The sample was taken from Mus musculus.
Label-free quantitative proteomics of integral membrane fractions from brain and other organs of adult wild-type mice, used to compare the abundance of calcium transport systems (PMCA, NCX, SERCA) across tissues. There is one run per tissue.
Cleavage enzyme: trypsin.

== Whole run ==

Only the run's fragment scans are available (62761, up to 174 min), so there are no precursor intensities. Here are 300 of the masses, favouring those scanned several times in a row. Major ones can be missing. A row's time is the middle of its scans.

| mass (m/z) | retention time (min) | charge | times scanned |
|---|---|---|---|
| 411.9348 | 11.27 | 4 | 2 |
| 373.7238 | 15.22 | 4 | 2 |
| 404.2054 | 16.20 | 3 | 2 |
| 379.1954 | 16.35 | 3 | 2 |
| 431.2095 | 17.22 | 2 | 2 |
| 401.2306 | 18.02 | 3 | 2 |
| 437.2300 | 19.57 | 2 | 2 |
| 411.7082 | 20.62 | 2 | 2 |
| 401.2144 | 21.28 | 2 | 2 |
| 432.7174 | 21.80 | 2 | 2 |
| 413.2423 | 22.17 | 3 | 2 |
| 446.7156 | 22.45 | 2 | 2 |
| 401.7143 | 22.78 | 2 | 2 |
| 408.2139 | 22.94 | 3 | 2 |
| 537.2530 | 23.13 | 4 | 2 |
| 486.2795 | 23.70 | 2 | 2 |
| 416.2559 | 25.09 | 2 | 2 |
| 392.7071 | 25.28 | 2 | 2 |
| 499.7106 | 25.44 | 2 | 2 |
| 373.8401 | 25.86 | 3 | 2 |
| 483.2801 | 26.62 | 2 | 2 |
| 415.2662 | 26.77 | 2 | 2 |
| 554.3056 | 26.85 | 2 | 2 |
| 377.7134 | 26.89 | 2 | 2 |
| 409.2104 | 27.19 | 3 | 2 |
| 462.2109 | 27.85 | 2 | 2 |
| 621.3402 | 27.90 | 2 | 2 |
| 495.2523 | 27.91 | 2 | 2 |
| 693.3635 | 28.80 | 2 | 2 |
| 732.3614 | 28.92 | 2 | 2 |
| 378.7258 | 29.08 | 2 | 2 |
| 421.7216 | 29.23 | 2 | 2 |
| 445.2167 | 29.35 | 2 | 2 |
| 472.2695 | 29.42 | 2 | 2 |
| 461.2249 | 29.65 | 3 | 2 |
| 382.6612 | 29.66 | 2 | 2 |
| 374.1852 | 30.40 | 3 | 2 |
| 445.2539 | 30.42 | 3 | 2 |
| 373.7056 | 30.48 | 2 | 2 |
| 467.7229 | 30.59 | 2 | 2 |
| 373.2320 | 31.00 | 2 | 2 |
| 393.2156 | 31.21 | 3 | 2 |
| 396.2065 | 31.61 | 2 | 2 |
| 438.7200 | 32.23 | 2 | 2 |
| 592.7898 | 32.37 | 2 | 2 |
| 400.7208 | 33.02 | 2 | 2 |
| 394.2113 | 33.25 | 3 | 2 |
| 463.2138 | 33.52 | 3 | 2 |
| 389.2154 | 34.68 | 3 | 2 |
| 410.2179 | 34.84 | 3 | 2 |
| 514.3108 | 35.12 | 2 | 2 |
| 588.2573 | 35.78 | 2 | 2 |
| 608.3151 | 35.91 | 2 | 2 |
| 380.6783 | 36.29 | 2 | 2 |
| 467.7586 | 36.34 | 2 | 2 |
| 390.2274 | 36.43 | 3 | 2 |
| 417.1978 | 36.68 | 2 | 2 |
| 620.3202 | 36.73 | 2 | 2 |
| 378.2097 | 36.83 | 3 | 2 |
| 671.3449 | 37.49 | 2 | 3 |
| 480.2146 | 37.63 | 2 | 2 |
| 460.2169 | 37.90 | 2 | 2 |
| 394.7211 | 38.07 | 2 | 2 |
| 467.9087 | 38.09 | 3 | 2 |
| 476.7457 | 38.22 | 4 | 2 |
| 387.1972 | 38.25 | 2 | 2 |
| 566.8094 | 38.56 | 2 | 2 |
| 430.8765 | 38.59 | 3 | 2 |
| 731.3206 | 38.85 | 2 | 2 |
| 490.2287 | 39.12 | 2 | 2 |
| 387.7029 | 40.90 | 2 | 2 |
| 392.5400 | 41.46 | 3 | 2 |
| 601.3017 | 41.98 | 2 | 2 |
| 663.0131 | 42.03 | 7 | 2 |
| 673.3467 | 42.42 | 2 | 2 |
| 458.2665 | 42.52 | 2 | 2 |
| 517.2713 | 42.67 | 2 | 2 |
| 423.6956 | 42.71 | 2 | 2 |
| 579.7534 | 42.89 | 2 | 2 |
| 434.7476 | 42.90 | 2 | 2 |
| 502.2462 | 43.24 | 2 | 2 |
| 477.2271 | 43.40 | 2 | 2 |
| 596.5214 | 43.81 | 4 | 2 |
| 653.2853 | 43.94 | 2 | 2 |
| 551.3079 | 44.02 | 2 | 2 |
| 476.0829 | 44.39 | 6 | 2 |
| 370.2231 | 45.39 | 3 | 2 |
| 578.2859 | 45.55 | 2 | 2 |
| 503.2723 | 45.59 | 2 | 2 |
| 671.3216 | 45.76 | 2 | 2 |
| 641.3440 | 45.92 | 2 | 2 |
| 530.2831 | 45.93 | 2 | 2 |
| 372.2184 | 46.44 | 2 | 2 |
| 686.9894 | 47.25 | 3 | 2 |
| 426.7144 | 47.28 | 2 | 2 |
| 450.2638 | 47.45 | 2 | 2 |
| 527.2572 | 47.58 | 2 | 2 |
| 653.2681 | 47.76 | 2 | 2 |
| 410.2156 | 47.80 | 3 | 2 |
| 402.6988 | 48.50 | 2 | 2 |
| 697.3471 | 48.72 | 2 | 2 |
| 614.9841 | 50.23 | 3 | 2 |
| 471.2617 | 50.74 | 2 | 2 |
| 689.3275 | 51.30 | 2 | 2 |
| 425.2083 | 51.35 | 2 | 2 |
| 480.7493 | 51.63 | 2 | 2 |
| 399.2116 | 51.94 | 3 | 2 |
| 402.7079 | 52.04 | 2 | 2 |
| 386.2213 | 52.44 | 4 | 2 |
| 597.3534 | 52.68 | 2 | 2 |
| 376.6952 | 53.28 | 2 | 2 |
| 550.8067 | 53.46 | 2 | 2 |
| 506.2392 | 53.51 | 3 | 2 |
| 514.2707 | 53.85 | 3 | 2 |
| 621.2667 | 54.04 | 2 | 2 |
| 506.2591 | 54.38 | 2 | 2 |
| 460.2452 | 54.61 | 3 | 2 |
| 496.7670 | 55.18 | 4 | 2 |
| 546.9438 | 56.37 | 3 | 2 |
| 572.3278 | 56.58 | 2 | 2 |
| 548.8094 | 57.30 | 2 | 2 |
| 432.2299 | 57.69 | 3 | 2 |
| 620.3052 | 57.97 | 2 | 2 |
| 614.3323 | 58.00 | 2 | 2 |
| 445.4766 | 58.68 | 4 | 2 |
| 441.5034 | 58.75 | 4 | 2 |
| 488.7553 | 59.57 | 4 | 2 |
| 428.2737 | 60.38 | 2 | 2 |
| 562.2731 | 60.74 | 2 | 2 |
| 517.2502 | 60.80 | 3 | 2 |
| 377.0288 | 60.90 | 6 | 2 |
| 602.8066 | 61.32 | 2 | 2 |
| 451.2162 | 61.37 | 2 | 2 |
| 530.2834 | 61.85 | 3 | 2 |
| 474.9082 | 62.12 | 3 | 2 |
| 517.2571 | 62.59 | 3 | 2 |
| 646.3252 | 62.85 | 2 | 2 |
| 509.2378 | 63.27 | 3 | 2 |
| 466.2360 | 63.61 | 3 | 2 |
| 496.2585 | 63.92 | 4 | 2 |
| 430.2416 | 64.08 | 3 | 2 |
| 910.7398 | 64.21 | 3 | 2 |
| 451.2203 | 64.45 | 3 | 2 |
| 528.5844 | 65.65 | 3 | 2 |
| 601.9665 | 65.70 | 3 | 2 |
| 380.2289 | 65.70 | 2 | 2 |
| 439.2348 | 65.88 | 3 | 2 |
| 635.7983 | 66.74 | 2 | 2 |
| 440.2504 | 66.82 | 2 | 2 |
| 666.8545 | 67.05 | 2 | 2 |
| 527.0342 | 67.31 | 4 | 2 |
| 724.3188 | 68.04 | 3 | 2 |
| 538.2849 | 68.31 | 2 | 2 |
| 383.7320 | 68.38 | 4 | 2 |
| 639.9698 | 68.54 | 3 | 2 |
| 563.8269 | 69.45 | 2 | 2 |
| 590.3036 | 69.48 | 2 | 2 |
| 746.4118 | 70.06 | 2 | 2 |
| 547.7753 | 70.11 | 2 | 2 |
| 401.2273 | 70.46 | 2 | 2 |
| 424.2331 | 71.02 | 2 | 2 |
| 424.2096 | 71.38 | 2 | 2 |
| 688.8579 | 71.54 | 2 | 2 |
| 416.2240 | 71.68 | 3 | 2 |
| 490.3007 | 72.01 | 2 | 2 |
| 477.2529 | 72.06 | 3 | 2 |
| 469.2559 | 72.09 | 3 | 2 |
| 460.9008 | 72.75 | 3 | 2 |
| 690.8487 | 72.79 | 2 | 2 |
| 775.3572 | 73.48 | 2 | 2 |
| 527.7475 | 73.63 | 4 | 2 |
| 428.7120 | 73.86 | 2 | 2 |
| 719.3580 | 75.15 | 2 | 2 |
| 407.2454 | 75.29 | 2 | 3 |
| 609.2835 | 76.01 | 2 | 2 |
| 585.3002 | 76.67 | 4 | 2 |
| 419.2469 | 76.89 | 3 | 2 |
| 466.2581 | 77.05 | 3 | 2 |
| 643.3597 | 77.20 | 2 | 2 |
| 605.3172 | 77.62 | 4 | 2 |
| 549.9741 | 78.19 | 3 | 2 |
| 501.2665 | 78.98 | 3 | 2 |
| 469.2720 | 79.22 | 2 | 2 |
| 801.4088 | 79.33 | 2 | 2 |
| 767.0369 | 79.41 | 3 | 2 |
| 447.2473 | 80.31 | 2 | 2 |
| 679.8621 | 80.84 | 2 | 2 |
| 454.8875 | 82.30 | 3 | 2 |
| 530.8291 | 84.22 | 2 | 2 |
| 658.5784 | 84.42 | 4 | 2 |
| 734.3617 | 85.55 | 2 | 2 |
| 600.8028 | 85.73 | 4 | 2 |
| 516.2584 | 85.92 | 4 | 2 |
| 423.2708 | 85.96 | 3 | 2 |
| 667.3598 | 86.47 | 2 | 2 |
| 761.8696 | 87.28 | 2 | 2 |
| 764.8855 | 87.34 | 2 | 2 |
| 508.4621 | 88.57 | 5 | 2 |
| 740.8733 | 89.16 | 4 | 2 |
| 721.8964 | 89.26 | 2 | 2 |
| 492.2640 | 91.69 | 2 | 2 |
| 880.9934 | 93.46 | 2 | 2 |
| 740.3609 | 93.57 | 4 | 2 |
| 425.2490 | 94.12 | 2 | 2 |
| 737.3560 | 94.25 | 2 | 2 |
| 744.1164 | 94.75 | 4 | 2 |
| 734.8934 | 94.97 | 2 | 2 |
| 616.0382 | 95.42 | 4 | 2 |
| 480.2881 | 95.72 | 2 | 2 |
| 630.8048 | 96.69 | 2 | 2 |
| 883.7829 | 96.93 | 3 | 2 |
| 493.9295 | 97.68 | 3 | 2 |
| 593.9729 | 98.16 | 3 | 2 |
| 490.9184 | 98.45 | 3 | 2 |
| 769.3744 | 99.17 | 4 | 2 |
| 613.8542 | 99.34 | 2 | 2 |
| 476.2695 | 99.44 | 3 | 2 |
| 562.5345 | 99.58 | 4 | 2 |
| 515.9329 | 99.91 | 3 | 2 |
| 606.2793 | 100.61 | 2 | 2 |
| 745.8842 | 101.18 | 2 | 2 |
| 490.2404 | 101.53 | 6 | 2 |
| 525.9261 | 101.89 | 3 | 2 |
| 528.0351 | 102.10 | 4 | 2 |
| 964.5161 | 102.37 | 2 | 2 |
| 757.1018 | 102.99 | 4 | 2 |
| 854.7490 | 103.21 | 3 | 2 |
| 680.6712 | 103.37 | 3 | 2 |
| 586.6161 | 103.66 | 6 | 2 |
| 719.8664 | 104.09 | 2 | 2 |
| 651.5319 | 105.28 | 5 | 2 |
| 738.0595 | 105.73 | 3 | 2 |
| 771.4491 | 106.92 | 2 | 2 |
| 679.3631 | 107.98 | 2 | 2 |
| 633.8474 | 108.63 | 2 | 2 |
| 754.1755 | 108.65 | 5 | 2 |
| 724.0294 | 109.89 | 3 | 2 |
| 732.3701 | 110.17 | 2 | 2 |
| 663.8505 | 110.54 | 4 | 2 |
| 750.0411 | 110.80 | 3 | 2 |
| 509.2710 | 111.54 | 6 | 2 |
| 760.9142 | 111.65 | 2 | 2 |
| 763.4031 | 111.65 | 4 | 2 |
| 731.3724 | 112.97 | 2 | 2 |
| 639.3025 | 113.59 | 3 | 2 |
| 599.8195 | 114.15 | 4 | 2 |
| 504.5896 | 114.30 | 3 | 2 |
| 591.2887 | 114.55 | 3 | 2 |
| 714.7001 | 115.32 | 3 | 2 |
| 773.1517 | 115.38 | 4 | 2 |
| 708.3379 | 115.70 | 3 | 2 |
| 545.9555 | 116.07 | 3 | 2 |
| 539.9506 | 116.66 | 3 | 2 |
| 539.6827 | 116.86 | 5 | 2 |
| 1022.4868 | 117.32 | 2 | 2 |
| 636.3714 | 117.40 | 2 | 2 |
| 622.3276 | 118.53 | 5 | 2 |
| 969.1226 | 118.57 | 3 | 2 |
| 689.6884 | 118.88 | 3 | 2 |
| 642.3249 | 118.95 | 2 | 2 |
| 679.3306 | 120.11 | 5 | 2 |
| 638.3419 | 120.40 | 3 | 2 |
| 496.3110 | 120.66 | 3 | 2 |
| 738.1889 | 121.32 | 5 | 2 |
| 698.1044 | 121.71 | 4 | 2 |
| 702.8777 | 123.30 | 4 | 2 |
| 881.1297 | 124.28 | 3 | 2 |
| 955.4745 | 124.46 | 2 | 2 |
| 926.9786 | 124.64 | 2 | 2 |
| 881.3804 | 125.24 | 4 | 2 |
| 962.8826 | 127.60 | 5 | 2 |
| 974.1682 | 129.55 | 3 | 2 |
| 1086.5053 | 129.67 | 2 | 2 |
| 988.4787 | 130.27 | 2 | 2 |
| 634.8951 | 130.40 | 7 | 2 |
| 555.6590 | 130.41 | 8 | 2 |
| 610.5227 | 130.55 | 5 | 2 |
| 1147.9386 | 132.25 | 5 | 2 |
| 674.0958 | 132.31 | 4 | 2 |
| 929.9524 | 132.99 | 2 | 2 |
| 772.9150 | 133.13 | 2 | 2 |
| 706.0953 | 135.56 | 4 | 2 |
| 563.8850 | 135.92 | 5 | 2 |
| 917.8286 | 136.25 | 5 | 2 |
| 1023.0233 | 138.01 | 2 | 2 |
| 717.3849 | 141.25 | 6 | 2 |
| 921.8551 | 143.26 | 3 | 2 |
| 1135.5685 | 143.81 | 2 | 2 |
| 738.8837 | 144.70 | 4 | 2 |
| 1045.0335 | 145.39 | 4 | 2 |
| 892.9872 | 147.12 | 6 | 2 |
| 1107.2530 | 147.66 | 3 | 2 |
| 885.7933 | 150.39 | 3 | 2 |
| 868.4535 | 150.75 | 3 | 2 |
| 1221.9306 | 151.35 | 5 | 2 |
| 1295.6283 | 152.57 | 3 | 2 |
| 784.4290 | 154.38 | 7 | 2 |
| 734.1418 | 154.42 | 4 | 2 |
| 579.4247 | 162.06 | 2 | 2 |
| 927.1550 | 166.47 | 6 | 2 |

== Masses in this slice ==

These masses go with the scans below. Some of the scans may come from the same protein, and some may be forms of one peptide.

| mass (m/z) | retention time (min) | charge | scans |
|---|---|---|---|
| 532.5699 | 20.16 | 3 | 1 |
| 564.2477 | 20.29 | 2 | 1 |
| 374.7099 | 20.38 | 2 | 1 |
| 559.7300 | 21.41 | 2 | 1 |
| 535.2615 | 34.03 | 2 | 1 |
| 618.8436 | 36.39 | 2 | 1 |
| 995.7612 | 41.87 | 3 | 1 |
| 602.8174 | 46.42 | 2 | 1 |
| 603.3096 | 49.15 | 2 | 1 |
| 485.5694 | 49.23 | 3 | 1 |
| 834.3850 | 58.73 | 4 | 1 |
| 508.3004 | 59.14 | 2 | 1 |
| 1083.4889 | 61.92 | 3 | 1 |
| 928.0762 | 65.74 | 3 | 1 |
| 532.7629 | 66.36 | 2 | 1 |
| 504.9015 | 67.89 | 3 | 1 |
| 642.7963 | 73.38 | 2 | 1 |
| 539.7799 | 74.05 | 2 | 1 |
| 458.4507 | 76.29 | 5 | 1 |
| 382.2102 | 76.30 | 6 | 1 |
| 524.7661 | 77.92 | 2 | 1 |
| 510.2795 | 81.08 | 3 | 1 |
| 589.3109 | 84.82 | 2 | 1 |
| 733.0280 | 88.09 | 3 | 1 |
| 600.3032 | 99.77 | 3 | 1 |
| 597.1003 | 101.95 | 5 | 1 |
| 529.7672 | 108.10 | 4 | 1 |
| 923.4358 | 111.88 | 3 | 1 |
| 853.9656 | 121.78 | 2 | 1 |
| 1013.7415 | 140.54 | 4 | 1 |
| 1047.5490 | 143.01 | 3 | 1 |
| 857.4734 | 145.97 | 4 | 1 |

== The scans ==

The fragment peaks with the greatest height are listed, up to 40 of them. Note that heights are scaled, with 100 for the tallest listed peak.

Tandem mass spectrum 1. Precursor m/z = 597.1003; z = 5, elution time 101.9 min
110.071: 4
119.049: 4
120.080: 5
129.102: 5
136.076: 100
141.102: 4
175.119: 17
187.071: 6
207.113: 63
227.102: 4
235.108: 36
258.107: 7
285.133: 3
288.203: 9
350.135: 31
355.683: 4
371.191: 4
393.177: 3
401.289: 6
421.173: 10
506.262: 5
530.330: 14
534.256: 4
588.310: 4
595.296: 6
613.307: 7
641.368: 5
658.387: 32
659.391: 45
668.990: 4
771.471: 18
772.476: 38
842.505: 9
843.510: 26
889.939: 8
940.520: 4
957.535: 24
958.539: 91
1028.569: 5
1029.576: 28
Hits:
#1 FHIQSPVPAPEPGKNTGDHFVLYMGSR: 0.60
Protein: Laminin subunit alpha-5 (Lama5, Q61001), if the peptide is right
Peak labels: Imm-H (110.071) | Imm-F (120.080) | Imm-Y (136.076) | y1 (175.119) | b2 (285.133) | b6^2 (355.683) | b5-H2O (595.296) | b5 (613.307) | y18^3 (668.990) | y16^2 (889.939)
Likely co-fragmented peptide: YADALQEIIR (2+, m/z 596.32): b2 (235.108) | y2 (288.203) | b3 (350.135) | y3 (401.289) | b4 (421.173) | y4 (530.330) | b5 (534.256) | y5 (658.387) | y6 (771.471) | y7 (842.505) | y8 (957.535) | y9 (1028.569)

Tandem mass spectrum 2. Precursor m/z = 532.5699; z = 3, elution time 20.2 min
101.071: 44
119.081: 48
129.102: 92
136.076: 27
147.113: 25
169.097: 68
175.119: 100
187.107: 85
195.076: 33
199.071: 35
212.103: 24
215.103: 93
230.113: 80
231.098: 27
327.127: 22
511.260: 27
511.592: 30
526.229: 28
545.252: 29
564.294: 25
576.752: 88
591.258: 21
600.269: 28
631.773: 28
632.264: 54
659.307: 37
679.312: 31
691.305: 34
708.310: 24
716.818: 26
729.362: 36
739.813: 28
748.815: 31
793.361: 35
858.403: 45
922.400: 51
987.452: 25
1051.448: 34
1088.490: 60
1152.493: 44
Hits:
#1 VDTQTEENDM(+15.99)NKR: 0.99
Protein: [F-actin]-monooxygenase MICAL2 (Mical2, Q8BML1)
Peak labels: Imm-Q (101.071) | y1 (175.119) | a2 (187.107) | int. TQ-H2O (212.103) | b2 (215.103) | int. TQ (230.113) | int. TE (231.098) | y8^2 (526.229) | b5 (545.252) | y4 (564.294) | y9^2 (576.752) | y10-H2O^2 (631.773) | y10-NH3^2 (632.264) | y11-CH4SO^2 (659.307) | y5 (679.312) | y11^2 (691.305) | y12-CH4SO^2 (716.818) | y6-CH4SO (729.362) | y12-H2O^2 (739.813) | y12^2 (748.815) | y6 (793.361) | y7-CH4SO (858.403) | y7 (922.400) | y8-CH4SO (987.452) | y8 (1051.448) | y9-CH4SO (1088.490) | y9 (1152.493)

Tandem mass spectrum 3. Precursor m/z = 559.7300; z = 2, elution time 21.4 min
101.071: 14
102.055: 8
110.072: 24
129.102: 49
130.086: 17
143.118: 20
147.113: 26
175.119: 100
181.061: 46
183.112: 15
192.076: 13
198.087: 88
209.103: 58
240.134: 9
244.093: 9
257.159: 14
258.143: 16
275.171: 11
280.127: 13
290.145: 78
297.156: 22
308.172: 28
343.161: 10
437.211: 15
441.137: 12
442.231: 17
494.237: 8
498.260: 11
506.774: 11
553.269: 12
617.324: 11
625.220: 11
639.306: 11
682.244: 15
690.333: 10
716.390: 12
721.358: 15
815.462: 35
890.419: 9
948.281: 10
Hits:
#1 AHVEGPSC(+47.98)DR: 0.90
Protein: Laminin subunit alpha-5 (Lama5, Q61001)
Peak labels: Imm-E (102.055) | Imm-H (110.072) | y1 (175.119) | b2 (209.103) | y2 (290.145) | b3 (308.172) | b4 (437.211) | y3 (441.137) | b5 (494.237) | y5 (625.220) | y6 (682.244)

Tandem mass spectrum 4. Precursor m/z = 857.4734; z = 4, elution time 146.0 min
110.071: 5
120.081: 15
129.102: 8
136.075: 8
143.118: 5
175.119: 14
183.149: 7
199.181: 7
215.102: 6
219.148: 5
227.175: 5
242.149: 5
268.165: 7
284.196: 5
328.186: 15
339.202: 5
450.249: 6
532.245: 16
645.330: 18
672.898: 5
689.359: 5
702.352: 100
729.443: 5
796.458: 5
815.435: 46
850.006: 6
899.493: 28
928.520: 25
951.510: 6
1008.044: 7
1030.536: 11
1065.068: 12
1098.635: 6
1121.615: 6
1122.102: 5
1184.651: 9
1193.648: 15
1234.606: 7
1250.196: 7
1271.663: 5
Hits:
#1 VDLVEAAEAHAQKLNQLAINLSGIILGINQDR: 0.90
Protein: Laminin subunit alpha-5 (Lama5, Q61001)
Peak labels: Imm-H (110.071) | y1 (175.119) | int. II-CO (199.181) | b2 (215.102) | int. II (227.175) | int. QL (242.149) | int. GII (284.196) | b3 (328.186) | y4 (532.245) | y5 (645.330) | y6 (702.352) | y7 (815.435) | y8 (928.520) | b18^2 (951.510) | b19^2 (1008.044) | b20^2 (1065.068) | y10 (1098.635) | b21^2 (1121.615) | b23^2 (1193.648) | b12 (1234.606)

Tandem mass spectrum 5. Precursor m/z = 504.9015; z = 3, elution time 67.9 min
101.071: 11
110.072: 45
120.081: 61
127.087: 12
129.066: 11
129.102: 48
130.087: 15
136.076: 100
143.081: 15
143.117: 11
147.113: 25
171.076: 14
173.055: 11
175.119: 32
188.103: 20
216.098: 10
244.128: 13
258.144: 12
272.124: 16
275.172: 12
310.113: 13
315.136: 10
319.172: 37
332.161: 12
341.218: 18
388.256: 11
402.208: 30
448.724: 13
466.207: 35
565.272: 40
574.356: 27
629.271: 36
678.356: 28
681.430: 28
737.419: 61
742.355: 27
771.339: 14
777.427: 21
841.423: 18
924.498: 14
Hits:
#1 NTGDHFVLYM(+15.99)GSR: 0.99
Protein: Laminin subunit alpha-5 (Lama5, Q61001)
Peak labels: Imm-H (110.072) | Imm-F (120.081) | Imm-Y (136.076) | int. GD (173.055) | y1 (175.119) | a2 (188.103) | b2 (216.098) | int. GDH (310.113) | y5^2 (315.136) | y3 (319.172) | y4-CH4SO (402.208) | y4 (466.207) | y5-CH4SO (565.272) | y5 (629.271) | y6-CH4SO (678.356) | y6 (742.355) | b7 (771.339) | y7-CH4SO (777.427) | y7 (841.423) | y8-CH4SO (924.498)

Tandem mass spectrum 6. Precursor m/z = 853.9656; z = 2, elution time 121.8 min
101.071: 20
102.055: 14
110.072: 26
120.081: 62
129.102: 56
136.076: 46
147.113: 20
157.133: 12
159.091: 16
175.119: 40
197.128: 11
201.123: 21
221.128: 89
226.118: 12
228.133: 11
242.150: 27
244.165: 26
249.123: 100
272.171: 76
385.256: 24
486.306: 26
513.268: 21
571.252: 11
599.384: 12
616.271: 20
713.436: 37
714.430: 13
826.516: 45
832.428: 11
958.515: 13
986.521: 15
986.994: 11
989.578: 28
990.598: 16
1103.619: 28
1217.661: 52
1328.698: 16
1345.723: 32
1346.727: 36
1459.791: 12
Hits:
#1 TFIQNNYLNLTLPR: 0.99
Protein: [F-actin]-monooxygenase MICAL2 (Mical2, Q8BML1)
Peak labels: Imm-Q (101.071) | Imm-F (120.081) | Imm-Y (136.076) | y1 (175.119) | a2 (221.128) | int. LN (228.133) | int. IQ (242.150) | b2 (249.123) | y2 (272.171) | y3 (385.256) | y4 (486.306) | y5 (599.384) | y6 (713.436) | y7 (826.516) | y8 (989.578) | y9 (1103.619) | y10 (1217.661) | y11-NH3 (1328.698) | y11 (1345.723) | y11 isotope (1346.727)

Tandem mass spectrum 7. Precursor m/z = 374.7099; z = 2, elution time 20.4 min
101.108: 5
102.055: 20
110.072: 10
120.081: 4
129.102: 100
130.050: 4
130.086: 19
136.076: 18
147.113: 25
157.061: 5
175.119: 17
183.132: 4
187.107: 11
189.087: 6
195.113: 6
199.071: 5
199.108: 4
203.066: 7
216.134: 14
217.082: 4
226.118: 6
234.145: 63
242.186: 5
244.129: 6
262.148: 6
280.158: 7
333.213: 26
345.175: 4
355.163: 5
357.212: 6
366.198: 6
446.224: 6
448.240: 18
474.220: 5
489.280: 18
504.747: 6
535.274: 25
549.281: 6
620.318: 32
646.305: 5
Hits:
#1 KALGGM(+15.99)R: 0.80
Protein: [F-actin]-monooxygenase MICAL2 (Mical2, Q8BML1), if the peptide is right
Peak labels: a1 (101.108) | y1 (175.119) | precursor-NH3^2 (366.198) | y5 (549.281) | y6 (620.318)
Likely co-fragmented peptide: LKDTESDVSK (3+, m/z 374.53): y1 (147.113) | y2 (234.145) | b2 (242.186) | y3 (333.213) | b3 (357.212) | y4 (448.240) | y5 (535.274)

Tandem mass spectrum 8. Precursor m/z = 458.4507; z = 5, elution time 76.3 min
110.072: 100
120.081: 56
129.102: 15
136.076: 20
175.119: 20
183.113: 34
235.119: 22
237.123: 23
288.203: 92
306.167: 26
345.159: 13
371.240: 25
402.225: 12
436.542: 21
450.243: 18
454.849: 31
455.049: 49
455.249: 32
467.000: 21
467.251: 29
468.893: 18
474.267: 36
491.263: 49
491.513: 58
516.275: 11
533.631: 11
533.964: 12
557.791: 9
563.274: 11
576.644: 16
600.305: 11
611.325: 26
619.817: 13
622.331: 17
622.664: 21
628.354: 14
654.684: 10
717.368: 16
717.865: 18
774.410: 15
Hits:
#1 QVVPHEHRPEIELLHADLR: 0.90
Protein: Laminin subunit alpha-5 (Lama5, Q61001)
Peak labels: Imm-H (110.072) | y1 (175.119) | int. PH (235.119) | y2 (288.203) | y5^2 (306.167) | precursor-H2O^5 (454.849) | precursor-NH3^5 (455.049) | precursor-NH3^5 isotope (455.249) | y4 (474.267) | y13^3 (533.631) | y13^3 isotope (533.964) | y14^3 (576.644) | y5 (611.325) | y15^3 (622.331) | y15^3 isotope (622.664) | y16^3 (654.684) | b12-H2O^2 (717.368) | b12-NH3^2 (717.865)

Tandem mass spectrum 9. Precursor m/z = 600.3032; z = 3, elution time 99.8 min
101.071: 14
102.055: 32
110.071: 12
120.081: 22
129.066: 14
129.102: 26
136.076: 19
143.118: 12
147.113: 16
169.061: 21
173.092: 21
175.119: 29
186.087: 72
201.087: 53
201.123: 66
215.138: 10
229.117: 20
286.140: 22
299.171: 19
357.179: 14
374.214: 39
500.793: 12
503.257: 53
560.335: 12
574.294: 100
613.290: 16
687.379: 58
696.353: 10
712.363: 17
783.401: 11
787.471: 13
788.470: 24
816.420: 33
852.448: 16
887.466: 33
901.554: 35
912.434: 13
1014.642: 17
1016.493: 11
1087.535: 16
Hits:
#1 DLGAQGAVAEAELAEAQR: 0.99
Protein: Laminin subunit alpha-5 (Lama5, Q61001)
Peak labels: Imm-Q (101.071) | Imm-E (102.055) | int. GA (129.066) | int. AE-CO (173.092) | y1 (175.119) | int. QG (186.087) | int. AE (201.087) | a2 (201.123) | b2 (229.117) | b3 (286.140) | int. GAVA (299.171) | b4 (357.179) | y3 (374.214) | y4 (503.257) | y5 (574.294) | b7 (613.290) | y6 (687.379) | b8 (712.363) | b9 (783.401) | y7 (816.420) | y8 (887.466) | b10 (912.434) | y9 (1016.493) | y10 (1087.535)

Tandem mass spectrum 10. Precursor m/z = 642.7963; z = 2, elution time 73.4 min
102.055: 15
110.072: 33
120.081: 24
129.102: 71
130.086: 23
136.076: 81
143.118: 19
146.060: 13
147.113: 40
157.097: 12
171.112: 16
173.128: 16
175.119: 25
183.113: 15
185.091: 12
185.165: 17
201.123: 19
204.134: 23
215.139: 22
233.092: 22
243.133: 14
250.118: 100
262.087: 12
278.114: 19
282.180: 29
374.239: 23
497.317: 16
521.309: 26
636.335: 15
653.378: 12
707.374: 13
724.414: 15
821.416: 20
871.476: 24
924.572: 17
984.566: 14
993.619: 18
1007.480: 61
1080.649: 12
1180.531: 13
Hits:
#1 NYGENADFGLGK: 0.99
Protein: [F-actin]-monooxygenase MICAL2 (Mical2, Q8BML1)
Peak labels: Imm-E (102.055) | Imm-F (120.081) | y1-H2O (129.102) | y1-NH3 (130.086) | Imm-Y (136.076) | int. GL-CO (143.118) | y1 (147.113) | int. GL (171.112) | y2 (204.134) | a2 (250.118) | b2 (278.114) | y4 (374.239) | y5 (521.309) | y6 (636.335) | y7 (707.374) | y8 (821.416) | y10 (1007.480)

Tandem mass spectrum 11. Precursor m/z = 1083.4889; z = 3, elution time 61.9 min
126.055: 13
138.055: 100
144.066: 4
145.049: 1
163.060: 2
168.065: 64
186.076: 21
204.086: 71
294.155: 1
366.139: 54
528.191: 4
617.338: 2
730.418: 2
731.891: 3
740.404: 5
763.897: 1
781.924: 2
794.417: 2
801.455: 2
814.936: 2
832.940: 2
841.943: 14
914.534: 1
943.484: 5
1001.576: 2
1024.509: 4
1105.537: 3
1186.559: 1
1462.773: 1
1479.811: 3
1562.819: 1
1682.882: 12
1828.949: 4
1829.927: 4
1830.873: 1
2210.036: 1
Hits:
#1 GVHN(+1768.64)ASLALSANIGR: 0.90
Protein: Laminin subunit alpha-5 (Lama5, Q61001)
Peak labels: HexNAc fragment oxonium (138.055) | HexNAc fragment oxonium (144.066) | HexNAc-2H2O oxonium (168.065) | HexNAc-H2O oxonium (186.076) | HexNAc oxonium (204.086) | b3 (294.155) | HexHexNAc oxonium (366.139) | Hex2HexNAc oxonium (528.191) | y6 (617.338) | y7 (730.418) | Y0^2 (740.404) | y8 (801.455) | Y1^2 (841.943) | y9 (914.534) | Y2^2 (943.484) | y10 (1001.576) | Y3^2 (1024.509) | Y4^2 (1105.537) | Y5^2 (1186.559) | Y0 (1479.811) | Y1 (1682.882) | Y1+Fuc (1828.949) | Y4 (2210.036)

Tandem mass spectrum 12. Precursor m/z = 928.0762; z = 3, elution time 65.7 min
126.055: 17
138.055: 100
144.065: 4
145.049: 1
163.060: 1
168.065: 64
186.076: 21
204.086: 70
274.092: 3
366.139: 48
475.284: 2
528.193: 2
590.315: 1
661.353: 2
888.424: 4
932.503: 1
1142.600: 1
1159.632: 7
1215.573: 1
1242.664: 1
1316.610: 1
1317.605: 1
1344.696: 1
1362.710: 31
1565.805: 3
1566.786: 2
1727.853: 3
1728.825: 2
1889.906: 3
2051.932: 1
Hits:
#1 LN(+1622.58)ASIADLQSK: 0.90
Protein: Laminin subunit alpha-5 (Lama5, Q61001)
Peak labels: HexNAc fragment oxonium (138.055) | HexNAc fragment oxonium (144.065) | HexNAc-2H2O oxonium (168.065) | HexNAc-H2O oxonium (186.076) | HexNAc oxonium (204.086) | HexHexNAc oxonium (366.139) | y4 (475.284) | Hex2HexNAc oxonium (528.193) | y5 (590.315) | y6 (661.353) | y9 (932.503) | Y0 (1159.632) | Y1 (1362.710) | Y2 (1565.805) | Y3 (1727.853) | Y4 (1889.906) | Y5 (2051.932)

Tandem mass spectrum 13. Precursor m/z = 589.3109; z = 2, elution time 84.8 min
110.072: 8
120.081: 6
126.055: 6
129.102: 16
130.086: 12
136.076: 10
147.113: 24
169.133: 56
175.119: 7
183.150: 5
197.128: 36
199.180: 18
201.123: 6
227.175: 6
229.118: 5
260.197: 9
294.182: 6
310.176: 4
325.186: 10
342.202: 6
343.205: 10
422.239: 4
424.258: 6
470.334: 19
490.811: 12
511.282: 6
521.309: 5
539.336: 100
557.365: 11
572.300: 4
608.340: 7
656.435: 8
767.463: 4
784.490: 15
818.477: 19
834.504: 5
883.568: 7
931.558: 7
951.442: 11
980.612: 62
Hits:
#1 LLDTLSQMEK: 0.90
Protein: Two pore calcium channel protein 1 (Tpcn1, Q9EQJ0)
Peak labels: y1-H2O (129.102) | y1-NH3 (130.086) | y1 (147.113) | a2 (199.180) | b2 (227.175) | b3 (342.202) | y8 (951.442)
Likely co-fragmented peptide: VPPVQVSPLIK (2+, m/z 588.87): b2 (197.128) | y2 (260.197) | b3 (294.182) | y4 (470.334) | b5 (521.309) | y5 (557.365) | y6 (656.435) | y7 (784.490) | y9 (980.612)

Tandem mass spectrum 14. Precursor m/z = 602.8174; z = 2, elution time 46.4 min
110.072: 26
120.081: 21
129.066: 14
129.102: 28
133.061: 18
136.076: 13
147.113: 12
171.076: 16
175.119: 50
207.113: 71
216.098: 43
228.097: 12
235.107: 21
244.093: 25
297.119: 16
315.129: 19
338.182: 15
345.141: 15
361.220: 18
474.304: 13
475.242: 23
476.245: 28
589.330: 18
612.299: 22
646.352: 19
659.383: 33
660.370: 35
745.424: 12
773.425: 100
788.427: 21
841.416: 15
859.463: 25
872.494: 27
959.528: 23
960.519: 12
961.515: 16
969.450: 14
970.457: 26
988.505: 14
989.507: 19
Hits:
#1 GSTSVNGQISVR: 0.99
Protein: Laminin subunit alpha-5 (Lama5, Q61001)
Peak labels: y1 (175.119) | b3-H2O (228.097) | b4-H2O (315.129) | y3 (361.220) | y4 (474.304) | y6 (659.383) | y7 (773.425) | y8 (872.494) | y9 (959.528)
Likely co-fragmented peptide: TNEAQAIETAR (2+, m/z 602.30): b2 (216.098) | b3 (345.141) | y4 (476.245) | y5 (589.330) | y6 (660.370) | y7 (788.427) | y8 (859.463) | y9 (988.505)

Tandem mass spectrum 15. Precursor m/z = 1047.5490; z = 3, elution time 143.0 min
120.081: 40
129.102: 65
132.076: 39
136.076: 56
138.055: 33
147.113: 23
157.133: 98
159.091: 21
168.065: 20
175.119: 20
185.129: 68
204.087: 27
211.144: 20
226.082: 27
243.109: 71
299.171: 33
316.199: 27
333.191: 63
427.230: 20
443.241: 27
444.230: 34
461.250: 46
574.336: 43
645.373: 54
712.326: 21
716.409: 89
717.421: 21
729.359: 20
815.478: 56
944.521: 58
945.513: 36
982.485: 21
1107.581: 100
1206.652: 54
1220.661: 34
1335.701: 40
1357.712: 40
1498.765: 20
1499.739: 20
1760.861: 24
Hits:
#1 ALNQSNTPLLSLKDFYDIYEVAALQWK: 0.99
Protein: Two pore calcium channel protein 1 (Tpcn1, Q9EQJ0)
Peak labels: Imm-F (120.081) | y1-H2O (129.102) | Imm-Y (136.076) | y1 (147.113) | a2 (157.133) | Imm-W (159.091) | b2 (185.129) | int. PL (211.144) | int. NQ (243.109) | b3 (299.171) | y2 (333.191) | b4 (427.230) | y3-H2O (443.241) | y3-NH3 (444.230) | y3 (461.250) | y4 (574.336) | y5 (645.373) | b7-NH3 (712.326) | y6 (716.409) | b7 (729.359) | y7 (815.478) | y8 (944.521) | y9 (1107.581) | y20^2 (1206.652) | y10 (1220.661) | y11 (1335.701) | y23^2 (1357.712) | y12 (1498.765) | y14 (1760.861)

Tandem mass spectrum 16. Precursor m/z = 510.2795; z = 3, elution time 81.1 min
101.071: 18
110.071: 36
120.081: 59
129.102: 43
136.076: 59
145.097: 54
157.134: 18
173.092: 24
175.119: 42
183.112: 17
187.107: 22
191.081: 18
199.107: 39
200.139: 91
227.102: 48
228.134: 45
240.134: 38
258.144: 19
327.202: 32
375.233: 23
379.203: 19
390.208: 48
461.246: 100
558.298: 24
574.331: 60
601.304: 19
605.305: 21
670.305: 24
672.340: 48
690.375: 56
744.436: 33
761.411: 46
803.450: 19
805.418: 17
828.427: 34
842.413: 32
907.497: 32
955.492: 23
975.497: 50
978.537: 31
Hits:
#1 TAIQHAYGLLASQR: 0.99
Protein: Two pore calcium channel protein 1 (Tpcn1, Q9EQJ0)
Peak labels: Imm-Q (101.071) | Imm-H (110.071) | Imm-Y (136.076) | a2 (145.097) | b2 (173.092) | y1 (175.119) | y3 (390.208) | y4 (461.246) | y10^2 (558.298) | y5 (574.331) | b6-NH3 (605.305) | y7 (744.436) | b8 (842.413) | y8 (907.497) | b9 (955.492) | y9 (978.537)
Likely co-fragmented peptide: NLVPEFGVSSSHVR (3+, m/z 509.94): b2 (228.134) | b3 (327.202) | y6 (672.340) | y8 (828.427) | y9 (975.497)

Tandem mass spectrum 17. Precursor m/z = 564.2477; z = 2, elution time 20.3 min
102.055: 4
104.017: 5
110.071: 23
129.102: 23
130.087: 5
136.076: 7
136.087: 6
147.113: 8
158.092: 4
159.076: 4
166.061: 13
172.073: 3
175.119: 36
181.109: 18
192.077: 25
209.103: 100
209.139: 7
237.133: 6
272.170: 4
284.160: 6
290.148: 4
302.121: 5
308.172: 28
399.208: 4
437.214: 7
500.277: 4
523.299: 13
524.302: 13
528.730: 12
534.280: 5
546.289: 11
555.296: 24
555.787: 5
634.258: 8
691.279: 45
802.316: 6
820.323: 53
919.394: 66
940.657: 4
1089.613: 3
Against scan 3, the neutral mass is about 9.04 Da heavier. Recurring here: scan 3's b2, b3, b4, y1 and y2. Moved by the same mass: scan 3's y5 to 634.258, y6 to 691.279.
Hits:
#1 AHVEGPSC(+57.02)DR: 0.99
Protein: Laminin subunit alpha-5 (Lama5, Q61001)
Peak labels: Imm-E (102.055) | Imm-H (110.071) | y1-NH3 (158.092) | y1 (175.119) | a2 (181.109) | b2 (209.103) | int. HV-CO (209.139) | int. HV (237.133) | y2 (290.148) | b3 (308.172) | b4 (437.214) | y9^2 (528.730) | y5 (634.258) | y6 (691.279) | y7-H2O (802.316) | y7 (820.323) | y8 (919.394)

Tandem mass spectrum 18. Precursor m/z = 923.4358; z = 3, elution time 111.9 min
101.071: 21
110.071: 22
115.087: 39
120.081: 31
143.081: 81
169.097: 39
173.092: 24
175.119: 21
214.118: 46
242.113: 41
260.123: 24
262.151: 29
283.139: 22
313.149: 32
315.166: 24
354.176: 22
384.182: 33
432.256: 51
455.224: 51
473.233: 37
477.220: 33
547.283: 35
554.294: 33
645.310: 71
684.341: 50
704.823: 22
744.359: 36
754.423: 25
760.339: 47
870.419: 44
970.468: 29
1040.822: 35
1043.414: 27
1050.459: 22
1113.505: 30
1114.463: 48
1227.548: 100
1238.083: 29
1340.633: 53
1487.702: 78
Hits:
#1 KNQLAAQIQEAQAM(+15.99)LAM(+15.99)DTSETSEK: 0.60
Protein: Laminin subunit alpha-5 (Lama5, Q61001), if the peptide is right
Peak labels: Imm-Q (101.071) | y3-H2O^2 (173.092) | b3-NH3 (354.176) | b10-NH3^2 (554.294) | b7 (754.423) | y9 (1043.414) | y10-CH4SO (1050.459) | y10 (1114.463) | y11 (1227.548) | b23-H2O^2 (1238.083)

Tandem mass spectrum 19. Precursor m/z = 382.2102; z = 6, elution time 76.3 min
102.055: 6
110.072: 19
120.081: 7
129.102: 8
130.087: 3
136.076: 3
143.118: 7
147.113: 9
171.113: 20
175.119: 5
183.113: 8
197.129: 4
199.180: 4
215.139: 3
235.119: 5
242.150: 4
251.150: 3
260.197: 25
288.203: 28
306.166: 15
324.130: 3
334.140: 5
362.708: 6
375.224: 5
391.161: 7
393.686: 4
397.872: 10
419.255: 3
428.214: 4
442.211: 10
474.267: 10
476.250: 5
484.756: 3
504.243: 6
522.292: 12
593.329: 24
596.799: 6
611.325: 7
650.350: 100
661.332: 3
Same neutral mass as scan 8, at another charge and at about the same time. The peaks in common include that scan's y1, y2, y4, y5 and y5^2.
Hits:
#1 QVVPHEHRPEIELLHADLR: 0.90
Protein: Laminin subunit alpha-5 (Lama5, Q61001)
Peak labels: Imm-E (102.055) | Imm-H (110.072) | y1 (175.119) | y2 (288.203) | y5^2 (306.166) | int. HAD (324.130) | y6^2 (362.708) | y4 (474.267) | b10-NH3^2 (596.799) | y5 (611.325)
Likely co-fragmented peptide: LGAFDLK (2+, m/z 382.22): y1 (147.113) | b2 (171.113) | b3 (242.150) | y2 (260.197) | y3 (375.224) | b5 (504.243) | y4 (522.292) | y5 (593.329) | y6 (650.350)

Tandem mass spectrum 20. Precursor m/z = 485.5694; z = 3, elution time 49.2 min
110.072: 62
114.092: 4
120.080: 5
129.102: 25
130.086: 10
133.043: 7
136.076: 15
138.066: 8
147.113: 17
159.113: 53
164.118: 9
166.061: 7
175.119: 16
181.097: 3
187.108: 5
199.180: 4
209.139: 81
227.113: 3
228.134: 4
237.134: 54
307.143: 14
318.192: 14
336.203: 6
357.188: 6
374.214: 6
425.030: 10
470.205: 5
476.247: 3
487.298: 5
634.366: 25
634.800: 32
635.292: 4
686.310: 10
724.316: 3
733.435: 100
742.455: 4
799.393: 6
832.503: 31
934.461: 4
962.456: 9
Hits:
#1 SVSRPTEDLYC(+57.02)K: 0.90
Protein: Laminin subunit alpha-5 (Lama5, Q61001)
Peak labels: y1-H2O (129.102) | y1-NH3 (130.086) | Imm-C(cam) (133.043) | Imm-Y (136.076) | y1 (147.113) | a2 (159.113) | b2 (187.108) | y2 (307.143) | y3 (470.205) | y10^2 (634.800)
Likely co-fragmented peptide: HVVFIAQR (2+, m/z 485.28): y1 (175.119) | b2 (237.134) | b3 (336.203) | y3 (374.214) | y4 (487.298) | y5 (634.366) | y6 (733.435) | y7 (832.503)

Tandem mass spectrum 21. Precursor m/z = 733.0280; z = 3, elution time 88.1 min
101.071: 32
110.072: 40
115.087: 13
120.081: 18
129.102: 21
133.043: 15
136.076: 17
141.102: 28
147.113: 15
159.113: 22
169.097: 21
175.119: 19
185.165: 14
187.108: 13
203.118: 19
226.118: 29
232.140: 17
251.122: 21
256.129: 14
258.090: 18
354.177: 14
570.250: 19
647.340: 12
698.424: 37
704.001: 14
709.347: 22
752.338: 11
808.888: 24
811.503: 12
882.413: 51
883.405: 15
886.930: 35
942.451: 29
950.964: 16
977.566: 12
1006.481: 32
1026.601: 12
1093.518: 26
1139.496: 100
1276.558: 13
Hits:
#1 APQQGVLNLHPC(+57.02)PYSSLC(+57.02)R: 0.99
Protein: Laminin subunit alpha-5 (Lama5, Q61001)
Peak labels: Imm-Q (101.071) | Imm-H (110.072) | Imm-C(cam) (133.043) | Imm-Y (136.076) | a2 (141.102) | b2 (169.097) | y1 (175.119) | int. PQ (226.118) | int. PC(+57.02) (258.090) | int. PQQ (354.177) | y9^2 (570.250) | y18^3 (709.347) | y12^2 (752.338) | y13^2 (808.888) | y7 (882.413) | y15^2 (886.930) | y16-NH3^2 (942.451) | y16^2 (950.964) | y17-NH3^2 (1006.481) | y9 (1139.496) | y10 (1276.558)

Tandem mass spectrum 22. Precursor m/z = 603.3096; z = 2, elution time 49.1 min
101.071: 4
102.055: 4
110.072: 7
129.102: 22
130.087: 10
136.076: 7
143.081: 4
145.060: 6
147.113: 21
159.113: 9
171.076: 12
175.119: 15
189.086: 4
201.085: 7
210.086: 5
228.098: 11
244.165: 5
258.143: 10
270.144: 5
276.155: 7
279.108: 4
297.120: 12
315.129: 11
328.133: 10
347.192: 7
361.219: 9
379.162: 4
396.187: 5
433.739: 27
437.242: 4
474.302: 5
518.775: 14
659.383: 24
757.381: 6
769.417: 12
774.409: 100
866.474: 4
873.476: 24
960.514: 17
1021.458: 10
Compared with scan 14, this peptide measures about 0.98 Da heavier. Recurring here: scan 14's y1, y3, y4 and y6. Moved by the same mass: that scan's y7 to 774.409, y8 to 873.476, y9 to 960.514.
Hits:
#1 GSTSVN(+0.98)GQISVR: 0.99
Protein: Laminin subunit alpha-5 (Lama5, Q61001)
Peak labels: Imm-Q (101.071) | b2 (145.060) | int. ST-H2O (171.076) | y1 (175.119) | int. ST (189.086) | b3-H2O (228.098) | b4-H2O (315.129) | y3 (361.219) | y8^2 (437.242) | y4 (474.302) | y6 (659.383) | y7-NH3 (757.381) | y7 (774.409) | y8 (873.476) | y9 (960.514)

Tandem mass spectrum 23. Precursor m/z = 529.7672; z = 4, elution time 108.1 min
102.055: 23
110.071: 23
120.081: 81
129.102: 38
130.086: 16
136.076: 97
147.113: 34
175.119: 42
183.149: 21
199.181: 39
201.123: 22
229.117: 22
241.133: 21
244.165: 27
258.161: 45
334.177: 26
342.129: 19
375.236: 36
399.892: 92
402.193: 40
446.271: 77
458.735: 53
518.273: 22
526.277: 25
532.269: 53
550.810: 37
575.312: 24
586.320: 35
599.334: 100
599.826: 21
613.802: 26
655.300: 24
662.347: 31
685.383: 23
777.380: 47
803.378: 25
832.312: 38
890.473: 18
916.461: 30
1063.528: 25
Hits:
#1 DTQHHLAIFYLDSEASIR: 0.99
Protein: Laminin subunit alpha-5 (Lama5, Q61001)
Peak labels: Imm-E (102.055) | Imm-H (110.071) | Imm-F (120.081) | Imm-Y (136.076) | y1 (175.119) | int. SI (201.123) | int. LD (229.117) | y3 (375.236) | b7^2 (402.193) | y4 (446.271) | b8^2 (458.735) | b9^2 (532.269) | y5 (575.312) | b10^2 (613.802) | y6 (662.347) | y7 (777.380) | b7 (803.378) | b8 (916.461) | b9 (1063.528)

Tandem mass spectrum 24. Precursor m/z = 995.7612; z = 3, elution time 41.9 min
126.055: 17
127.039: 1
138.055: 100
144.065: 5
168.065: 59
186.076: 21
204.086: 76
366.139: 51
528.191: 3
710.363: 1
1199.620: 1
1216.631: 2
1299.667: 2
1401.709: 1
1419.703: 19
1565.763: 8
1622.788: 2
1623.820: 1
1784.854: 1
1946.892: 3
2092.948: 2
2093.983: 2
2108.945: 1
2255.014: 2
Hits: unassigned

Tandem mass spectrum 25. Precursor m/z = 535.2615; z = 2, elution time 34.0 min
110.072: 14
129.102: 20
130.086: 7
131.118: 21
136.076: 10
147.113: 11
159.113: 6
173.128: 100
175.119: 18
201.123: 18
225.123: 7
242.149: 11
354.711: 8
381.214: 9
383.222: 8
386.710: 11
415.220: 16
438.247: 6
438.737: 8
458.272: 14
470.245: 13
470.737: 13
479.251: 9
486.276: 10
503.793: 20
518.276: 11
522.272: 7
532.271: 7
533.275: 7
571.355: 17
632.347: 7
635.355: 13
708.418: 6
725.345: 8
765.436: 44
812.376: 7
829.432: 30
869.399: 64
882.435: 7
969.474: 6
Hits:
#1 SLGSSQEYAK: 0.99
Protein: [F-actin]-monooxygenase MICAL2 (Mical2, Q8BML1)
Peak labels: y1-H2O (129.102) | y1-NH3 (130.086) | Imm-Y (136.076) | y1 (147.113) | a2 (173.128) | b2 (201.123) | y3 (381.214) | y6 (725.345) | y7 (812.376) | y8 (869.399)

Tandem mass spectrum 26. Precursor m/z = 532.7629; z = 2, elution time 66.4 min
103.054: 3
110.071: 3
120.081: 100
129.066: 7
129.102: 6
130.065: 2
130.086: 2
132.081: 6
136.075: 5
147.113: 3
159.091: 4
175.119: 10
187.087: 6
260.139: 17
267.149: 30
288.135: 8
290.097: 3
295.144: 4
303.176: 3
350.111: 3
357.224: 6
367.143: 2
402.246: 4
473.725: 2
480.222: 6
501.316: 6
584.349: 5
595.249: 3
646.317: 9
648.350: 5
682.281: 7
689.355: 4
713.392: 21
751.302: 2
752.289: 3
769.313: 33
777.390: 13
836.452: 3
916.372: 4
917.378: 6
Hits:
#1 TWEM(+15.99)VVQR: 0.99
Protein: Laminin subunit alpha-5 (Lama5, Q61001)
Peak labels: Imm-W (159.091) | y1 (175.119) | a2 (260.139) | b2 (288.135) | y2 (303.176) | y3 (402.246) | y7-NH3^2 (473.725) | y4 (501.316) | y5-CH4SO (584.349) | y5 (648.350) | y6-CH4SO (713.392) | y6 (777.390)

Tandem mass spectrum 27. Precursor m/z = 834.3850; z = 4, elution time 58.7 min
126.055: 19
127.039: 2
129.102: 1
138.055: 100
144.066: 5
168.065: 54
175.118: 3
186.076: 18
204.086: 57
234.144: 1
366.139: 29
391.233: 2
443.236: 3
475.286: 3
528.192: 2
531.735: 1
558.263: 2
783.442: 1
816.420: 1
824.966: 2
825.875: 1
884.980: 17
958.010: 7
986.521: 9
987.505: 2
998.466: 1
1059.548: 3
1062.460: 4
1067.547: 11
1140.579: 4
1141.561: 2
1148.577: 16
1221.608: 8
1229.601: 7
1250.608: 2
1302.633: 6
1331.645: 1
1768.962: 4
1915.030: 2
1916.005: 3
Hits: unknown

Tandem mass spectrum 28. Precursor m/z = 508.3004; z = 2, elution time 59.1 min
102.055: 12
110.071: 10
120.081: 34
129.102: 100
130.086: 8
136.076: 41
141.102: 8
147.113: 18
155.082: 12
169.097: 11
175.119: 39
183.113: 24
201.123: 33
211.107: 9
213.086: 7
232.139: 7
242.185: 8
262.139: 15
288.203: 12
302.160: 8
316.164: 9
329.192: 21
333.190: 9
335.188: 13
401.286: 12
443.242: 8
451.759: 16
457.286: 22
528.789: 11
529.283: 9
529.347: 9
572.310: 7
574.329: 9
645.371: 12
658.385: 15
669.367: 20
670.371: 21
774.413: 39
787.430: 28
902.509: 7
Hits:
#1 LKEALQWK: 0.99
Protein: Laminin subunit alpha-5 (Lama5, Q61001)
Peak labels: Imm-E (102.055) | y1-H2O (129.102) | y1-NH3 (130.086) | y1 (147.113) | b2 (242.185) | y2-NH3 (316.164) | y2 (333.190) | y7-NH3^2 (443.242) | y7^2 (451.759) | y4 (574.329) | y5 (645.371) | y6 (774.413) | y7 (902.509)
Likely co-fragmented peptide: YPGM(+15.99)PAFAPDKPGR (3+, m/z 507.25): y1 (175.119) | y2 (232.139) | y3 (329.192) | y4 (457.286) | y5 (572.310) | y6 (669.367)

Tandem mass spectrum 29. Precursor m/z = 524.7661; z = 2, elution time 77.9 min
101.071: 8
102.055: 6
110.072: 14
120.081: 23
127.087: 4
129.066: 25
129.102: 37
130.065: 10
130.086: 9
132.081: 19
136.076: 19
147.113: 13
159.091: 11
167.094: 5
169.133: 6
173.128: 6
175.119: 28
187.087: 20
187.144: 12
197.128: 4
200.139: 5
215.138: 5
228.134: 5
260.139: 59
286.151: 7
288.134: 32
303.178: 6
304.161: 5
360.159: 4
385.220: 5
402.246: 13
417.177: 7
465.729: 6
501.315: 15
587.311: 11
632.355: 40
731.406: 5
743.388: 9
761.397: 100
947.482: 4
Against scan 26, the neutral mass is about 15.99 Da lighter. The peaks in common include that scan's b2, y1, y2, y3 and y4. Shifted by that mass: scan 26's y5 to 632.355, y6 to 761.397.
Hits:
#1 TWEMVVQR: 0.99
Protein: Laminin subunit alpha-5 (Lama5, Q61001)
Peak labels: Imm-Q (101.071) | Imm-E (102.055) | Imm-W (159.091) | y1 (175.119) | int. VQ-CO (200.139) | int. VQ (228.134) | a2 (260.139) | y2-NH3 (286.151) | b2 (288.134) | y2 (303.178) | int. EMV (360.159) | y3-NH3 (385.220) | y3 (402.246) | b3 (417.177) | y7-NH3^2 (465.729) | y4 (501.315) | y5 (632.355) | y6-H2O (743.388) | y6 (761.397) | y7 (947.482)

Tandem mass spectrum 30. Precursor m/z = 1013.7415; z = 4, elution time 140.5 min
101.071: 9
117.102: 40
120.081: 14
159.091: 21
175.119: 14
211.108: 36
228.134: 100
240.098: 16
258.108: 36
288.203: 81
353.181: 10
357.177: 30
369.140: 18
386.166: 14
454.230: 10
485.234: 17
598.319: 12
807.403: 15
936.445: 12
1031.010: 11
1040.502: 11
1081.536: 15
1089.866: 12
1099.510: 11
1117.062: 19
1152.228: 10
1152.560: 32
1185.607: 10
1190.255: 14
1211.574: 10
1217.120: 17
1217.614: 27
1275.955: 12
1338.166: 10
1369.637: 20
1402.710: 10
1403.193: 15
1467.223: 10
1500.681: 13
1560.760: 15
Hits:
#1 VQEQLTSFWEENQSLATHIRDQLAQYESGLM(+15.99)DLR: 0.99
Protein: Laminin subunit alpha-5 (Lama5, Q61001)
Peak labels: Imm-Q (101.071) | Imm-F (120.081) | Imm-W (159.091) | y1 (175.119) | b2-NH3 (211.108) | b2 (228.134) | int. QE-H2O (240.098) | int. QE (258.108) | y2 (288.203) | b3 (357.177) | int. QEQ (386.166) | b4 (485.234) | b5 (598.319) | y7 (807.403) | y8 (936.445) | y17^2 (1031.010) | y26^3 (1040.502) | y18^2 (1081.536) | y9 (1099.510) | y19^2 (1117.062) | y21^2 (1217.120) | y21^2 isotope (1217.614) | y23^2 (1338.166)

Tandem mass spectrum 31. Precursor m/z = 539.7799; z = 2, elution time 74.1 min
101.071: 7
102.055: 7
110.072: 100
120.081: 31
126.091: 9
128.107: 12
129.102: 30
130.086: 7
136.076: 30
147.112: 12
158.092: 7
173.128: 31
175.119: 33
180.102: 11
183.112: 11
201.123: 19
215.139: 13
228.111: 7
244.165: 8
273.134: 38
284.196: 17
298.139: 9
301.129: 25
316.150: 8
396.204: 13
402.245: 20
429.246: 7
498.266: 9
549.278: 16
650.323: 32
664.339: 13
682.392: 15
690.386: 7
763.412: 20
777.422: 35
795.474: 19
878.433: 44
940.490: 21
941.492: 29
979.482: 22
Hits:
#1 VTDLTTSWR: 0.99
Protein: [F-actin]-monooxygenase MICAL2 (Mical2, Q8BML1)
Peak labels: y1-NH3 (158.092) | a2 (173.128) | y1 (175.119) | b2-H2O (183.112) | b2 (201.123) | b3-H2O (298.139) | b3 (316.150) | y4 (549.278) | y5 (650.323) | y6 (763.412) | y7 (878.433) | y8 (979.482)

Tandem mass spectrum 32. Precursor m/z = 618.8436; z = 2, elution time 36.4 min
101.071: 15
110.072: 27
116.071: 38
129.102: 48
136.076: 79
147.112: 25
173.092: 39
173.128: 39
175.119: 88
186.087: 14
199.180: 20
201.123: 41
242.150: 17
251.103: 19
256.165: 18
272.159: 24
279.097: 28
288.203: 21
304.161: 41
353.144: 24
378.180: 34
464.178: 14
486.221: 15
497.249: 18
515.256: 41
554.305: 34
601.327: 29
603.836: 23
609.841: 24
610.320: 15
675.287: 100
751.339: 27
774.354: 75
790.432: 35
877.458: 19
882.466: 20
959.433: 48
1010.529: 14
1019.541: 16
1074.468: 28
Hits:
#1 SLAASPRPPQGR: 0.90
Protein: Dolichol-phosphate mannosyltransferase subunit 1 (Dpm1, O70152)
Peak labels: Imm-Q (101.071) | a2 (173.128) | y1 (175.119) | b2 (201.123) | int. LAA (256.165) | b3 (272.159) | y5 (554.305) | precursor-H2O^2 (609.841) | precursor-NH3^2 (610.320) | y7-NH3 (790.432) | y8-NH3 (877.458) | y10-NH3 (1019.541)
Likely co-fragmented peptide: YDGQVC(+57.02)GGPER (2+, m/z 619.27): b2 (279.097) | y2 (304.161) | b4 (464.178) | y5 (515.256) | y6 (675.287) | y7 (774.354) | y9 (959.433) | y10 (1074.468)

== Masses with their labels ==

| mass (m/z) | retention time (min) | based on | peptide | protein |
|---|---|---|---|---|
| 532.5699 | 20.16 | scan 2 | VDTQTEENDM(+15.99)NKR | Mical2 |
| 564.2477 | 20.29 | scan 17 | AHVEGPSC(+57.02)DR | Lama5 |
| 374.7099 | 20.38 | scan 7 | KALGGM(+15.99)R (uncertain) | Mical2, if the peptide is right |
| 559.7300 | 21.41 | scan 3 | AHVEGPSC(+47.98)DR | Lama5 |
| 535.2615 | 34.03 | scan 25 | SLGSSQEYAK | Mical2 |
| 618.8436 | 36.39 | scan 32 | SLAASPRPPQGR | Dpm1 |
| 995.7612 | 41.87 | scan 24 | unknown | - |
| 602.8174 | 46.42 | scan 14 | GSTSVNGQISVR | Lama5 |
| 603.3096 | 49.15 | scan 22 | GSTSVN(+0.98)GQISVR | Lama5 |
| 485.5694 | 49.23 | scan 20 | SVSRPTEDLYC(+57.02)K | Lama5 |
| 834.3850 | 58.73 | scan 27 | unknown | - |
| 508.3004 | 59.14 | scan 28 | LKEALQWK | Lama5 |
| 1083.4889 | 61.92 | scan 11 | GVHN(+1768.64)ASLALSANIGR | Lama5 |
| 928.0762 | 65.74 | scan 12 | LN(+1622.58)ASIADLQSK | Lama5 |
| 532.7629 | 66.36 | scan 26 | TWEM(+15.99)VVQR | Lama5 |
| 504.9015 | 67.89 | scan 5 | NTGDHFVLYM(+15.99)GSR | Lama5 |
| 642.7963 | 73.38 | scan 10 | NYGENADFGLGK | Mical2 |
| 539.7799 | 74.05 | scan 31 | VTDLTTSWR | Mical2 |
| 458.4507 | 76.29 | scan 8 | QVVPHEHRPEIELLHADLR | Lama5 |
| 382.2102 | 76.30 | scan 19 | QVVPHEHRPEIELLHADLR | Lama5 |
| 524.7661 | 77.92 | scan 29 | TWEMVVQR | Lama5 |
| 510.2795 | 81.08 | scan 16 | TAIQHAYGLLASQR | Tpcn1 |
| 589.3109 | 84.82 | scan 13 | LLDTLSQMEK | Tpcn1 |
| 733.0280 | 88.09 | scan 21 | APQQGVLNLHPC(+57.02)PYSSLC(+57.02)R | Lama5 |
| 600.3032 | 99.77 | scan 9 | DLGAQGAVAEAELAEAQR | Lama5 |
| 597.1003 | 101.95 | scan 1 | FHIQSPVPAPEPGKNTGDHFVLYMGSR (uncertain) | Lama5, if the peptide is right |
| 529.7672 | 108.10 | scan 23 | DTQHHLAIFYLDSEASIR | Lama5 |
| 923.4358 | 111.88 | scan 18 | KNQLAAQIQEAQAM(+15.99)LAM(+15.99)DTSETSEK (uncertain) | Lama5, if the peptide is right |
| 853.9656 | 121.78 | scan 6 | TFIQNNYLNLTLPR | Mical2 |
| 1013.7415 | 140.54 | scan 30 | VQEQLTSFWEENQSLATHIRDQLAQYESGLM(+15.99)DLR | Lama5 |
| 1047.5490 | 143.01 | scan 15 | ALNQSNTPLLSLKDFYDIYEVAALQWK | Tpcn1 |
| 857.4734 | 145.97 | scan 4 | VDLVEAAEAHAQKLNQLAINLSGIILGINQDR | Lama5 |

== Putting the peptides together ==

- Scans 2, 6, 10, 25 and 31: 5 peptides of [F-actin]-monooxygenase MICAL2 (Mical2, Q8BML1). These scans cover residues 538-546, 635-660, 666-678 and 696-705 of its 1951 residues. Scan 7 may belong here too.
- Scans 3, 4, 5, 8, 9, 11, 12, 14, 17, 19, 20, 21, 22, 23, 26, 28, 29 and 30: 14 peptides of Laminin subunit alpha-5 (Lama5, Q61001). These scans cover residues 77-88, 754-763, 943-954, 1139-1157, 1162-1179, 1666-1684, 2210-2220, 2332-2349, 2354-2387, 2411-2418, 2484-2515, 2551-2558, 2706-2720 and 2780-2792 of its 3718 residues. Scans 1 and 18 may belong here too.
- Scans 13, 15 and 16: 3 peptides of Two pore calcium channel protein 1 (Tpcn1, Q9EQJ0). These scans cover residues 341-354, 386-412 and 741-750 of its 817 residues.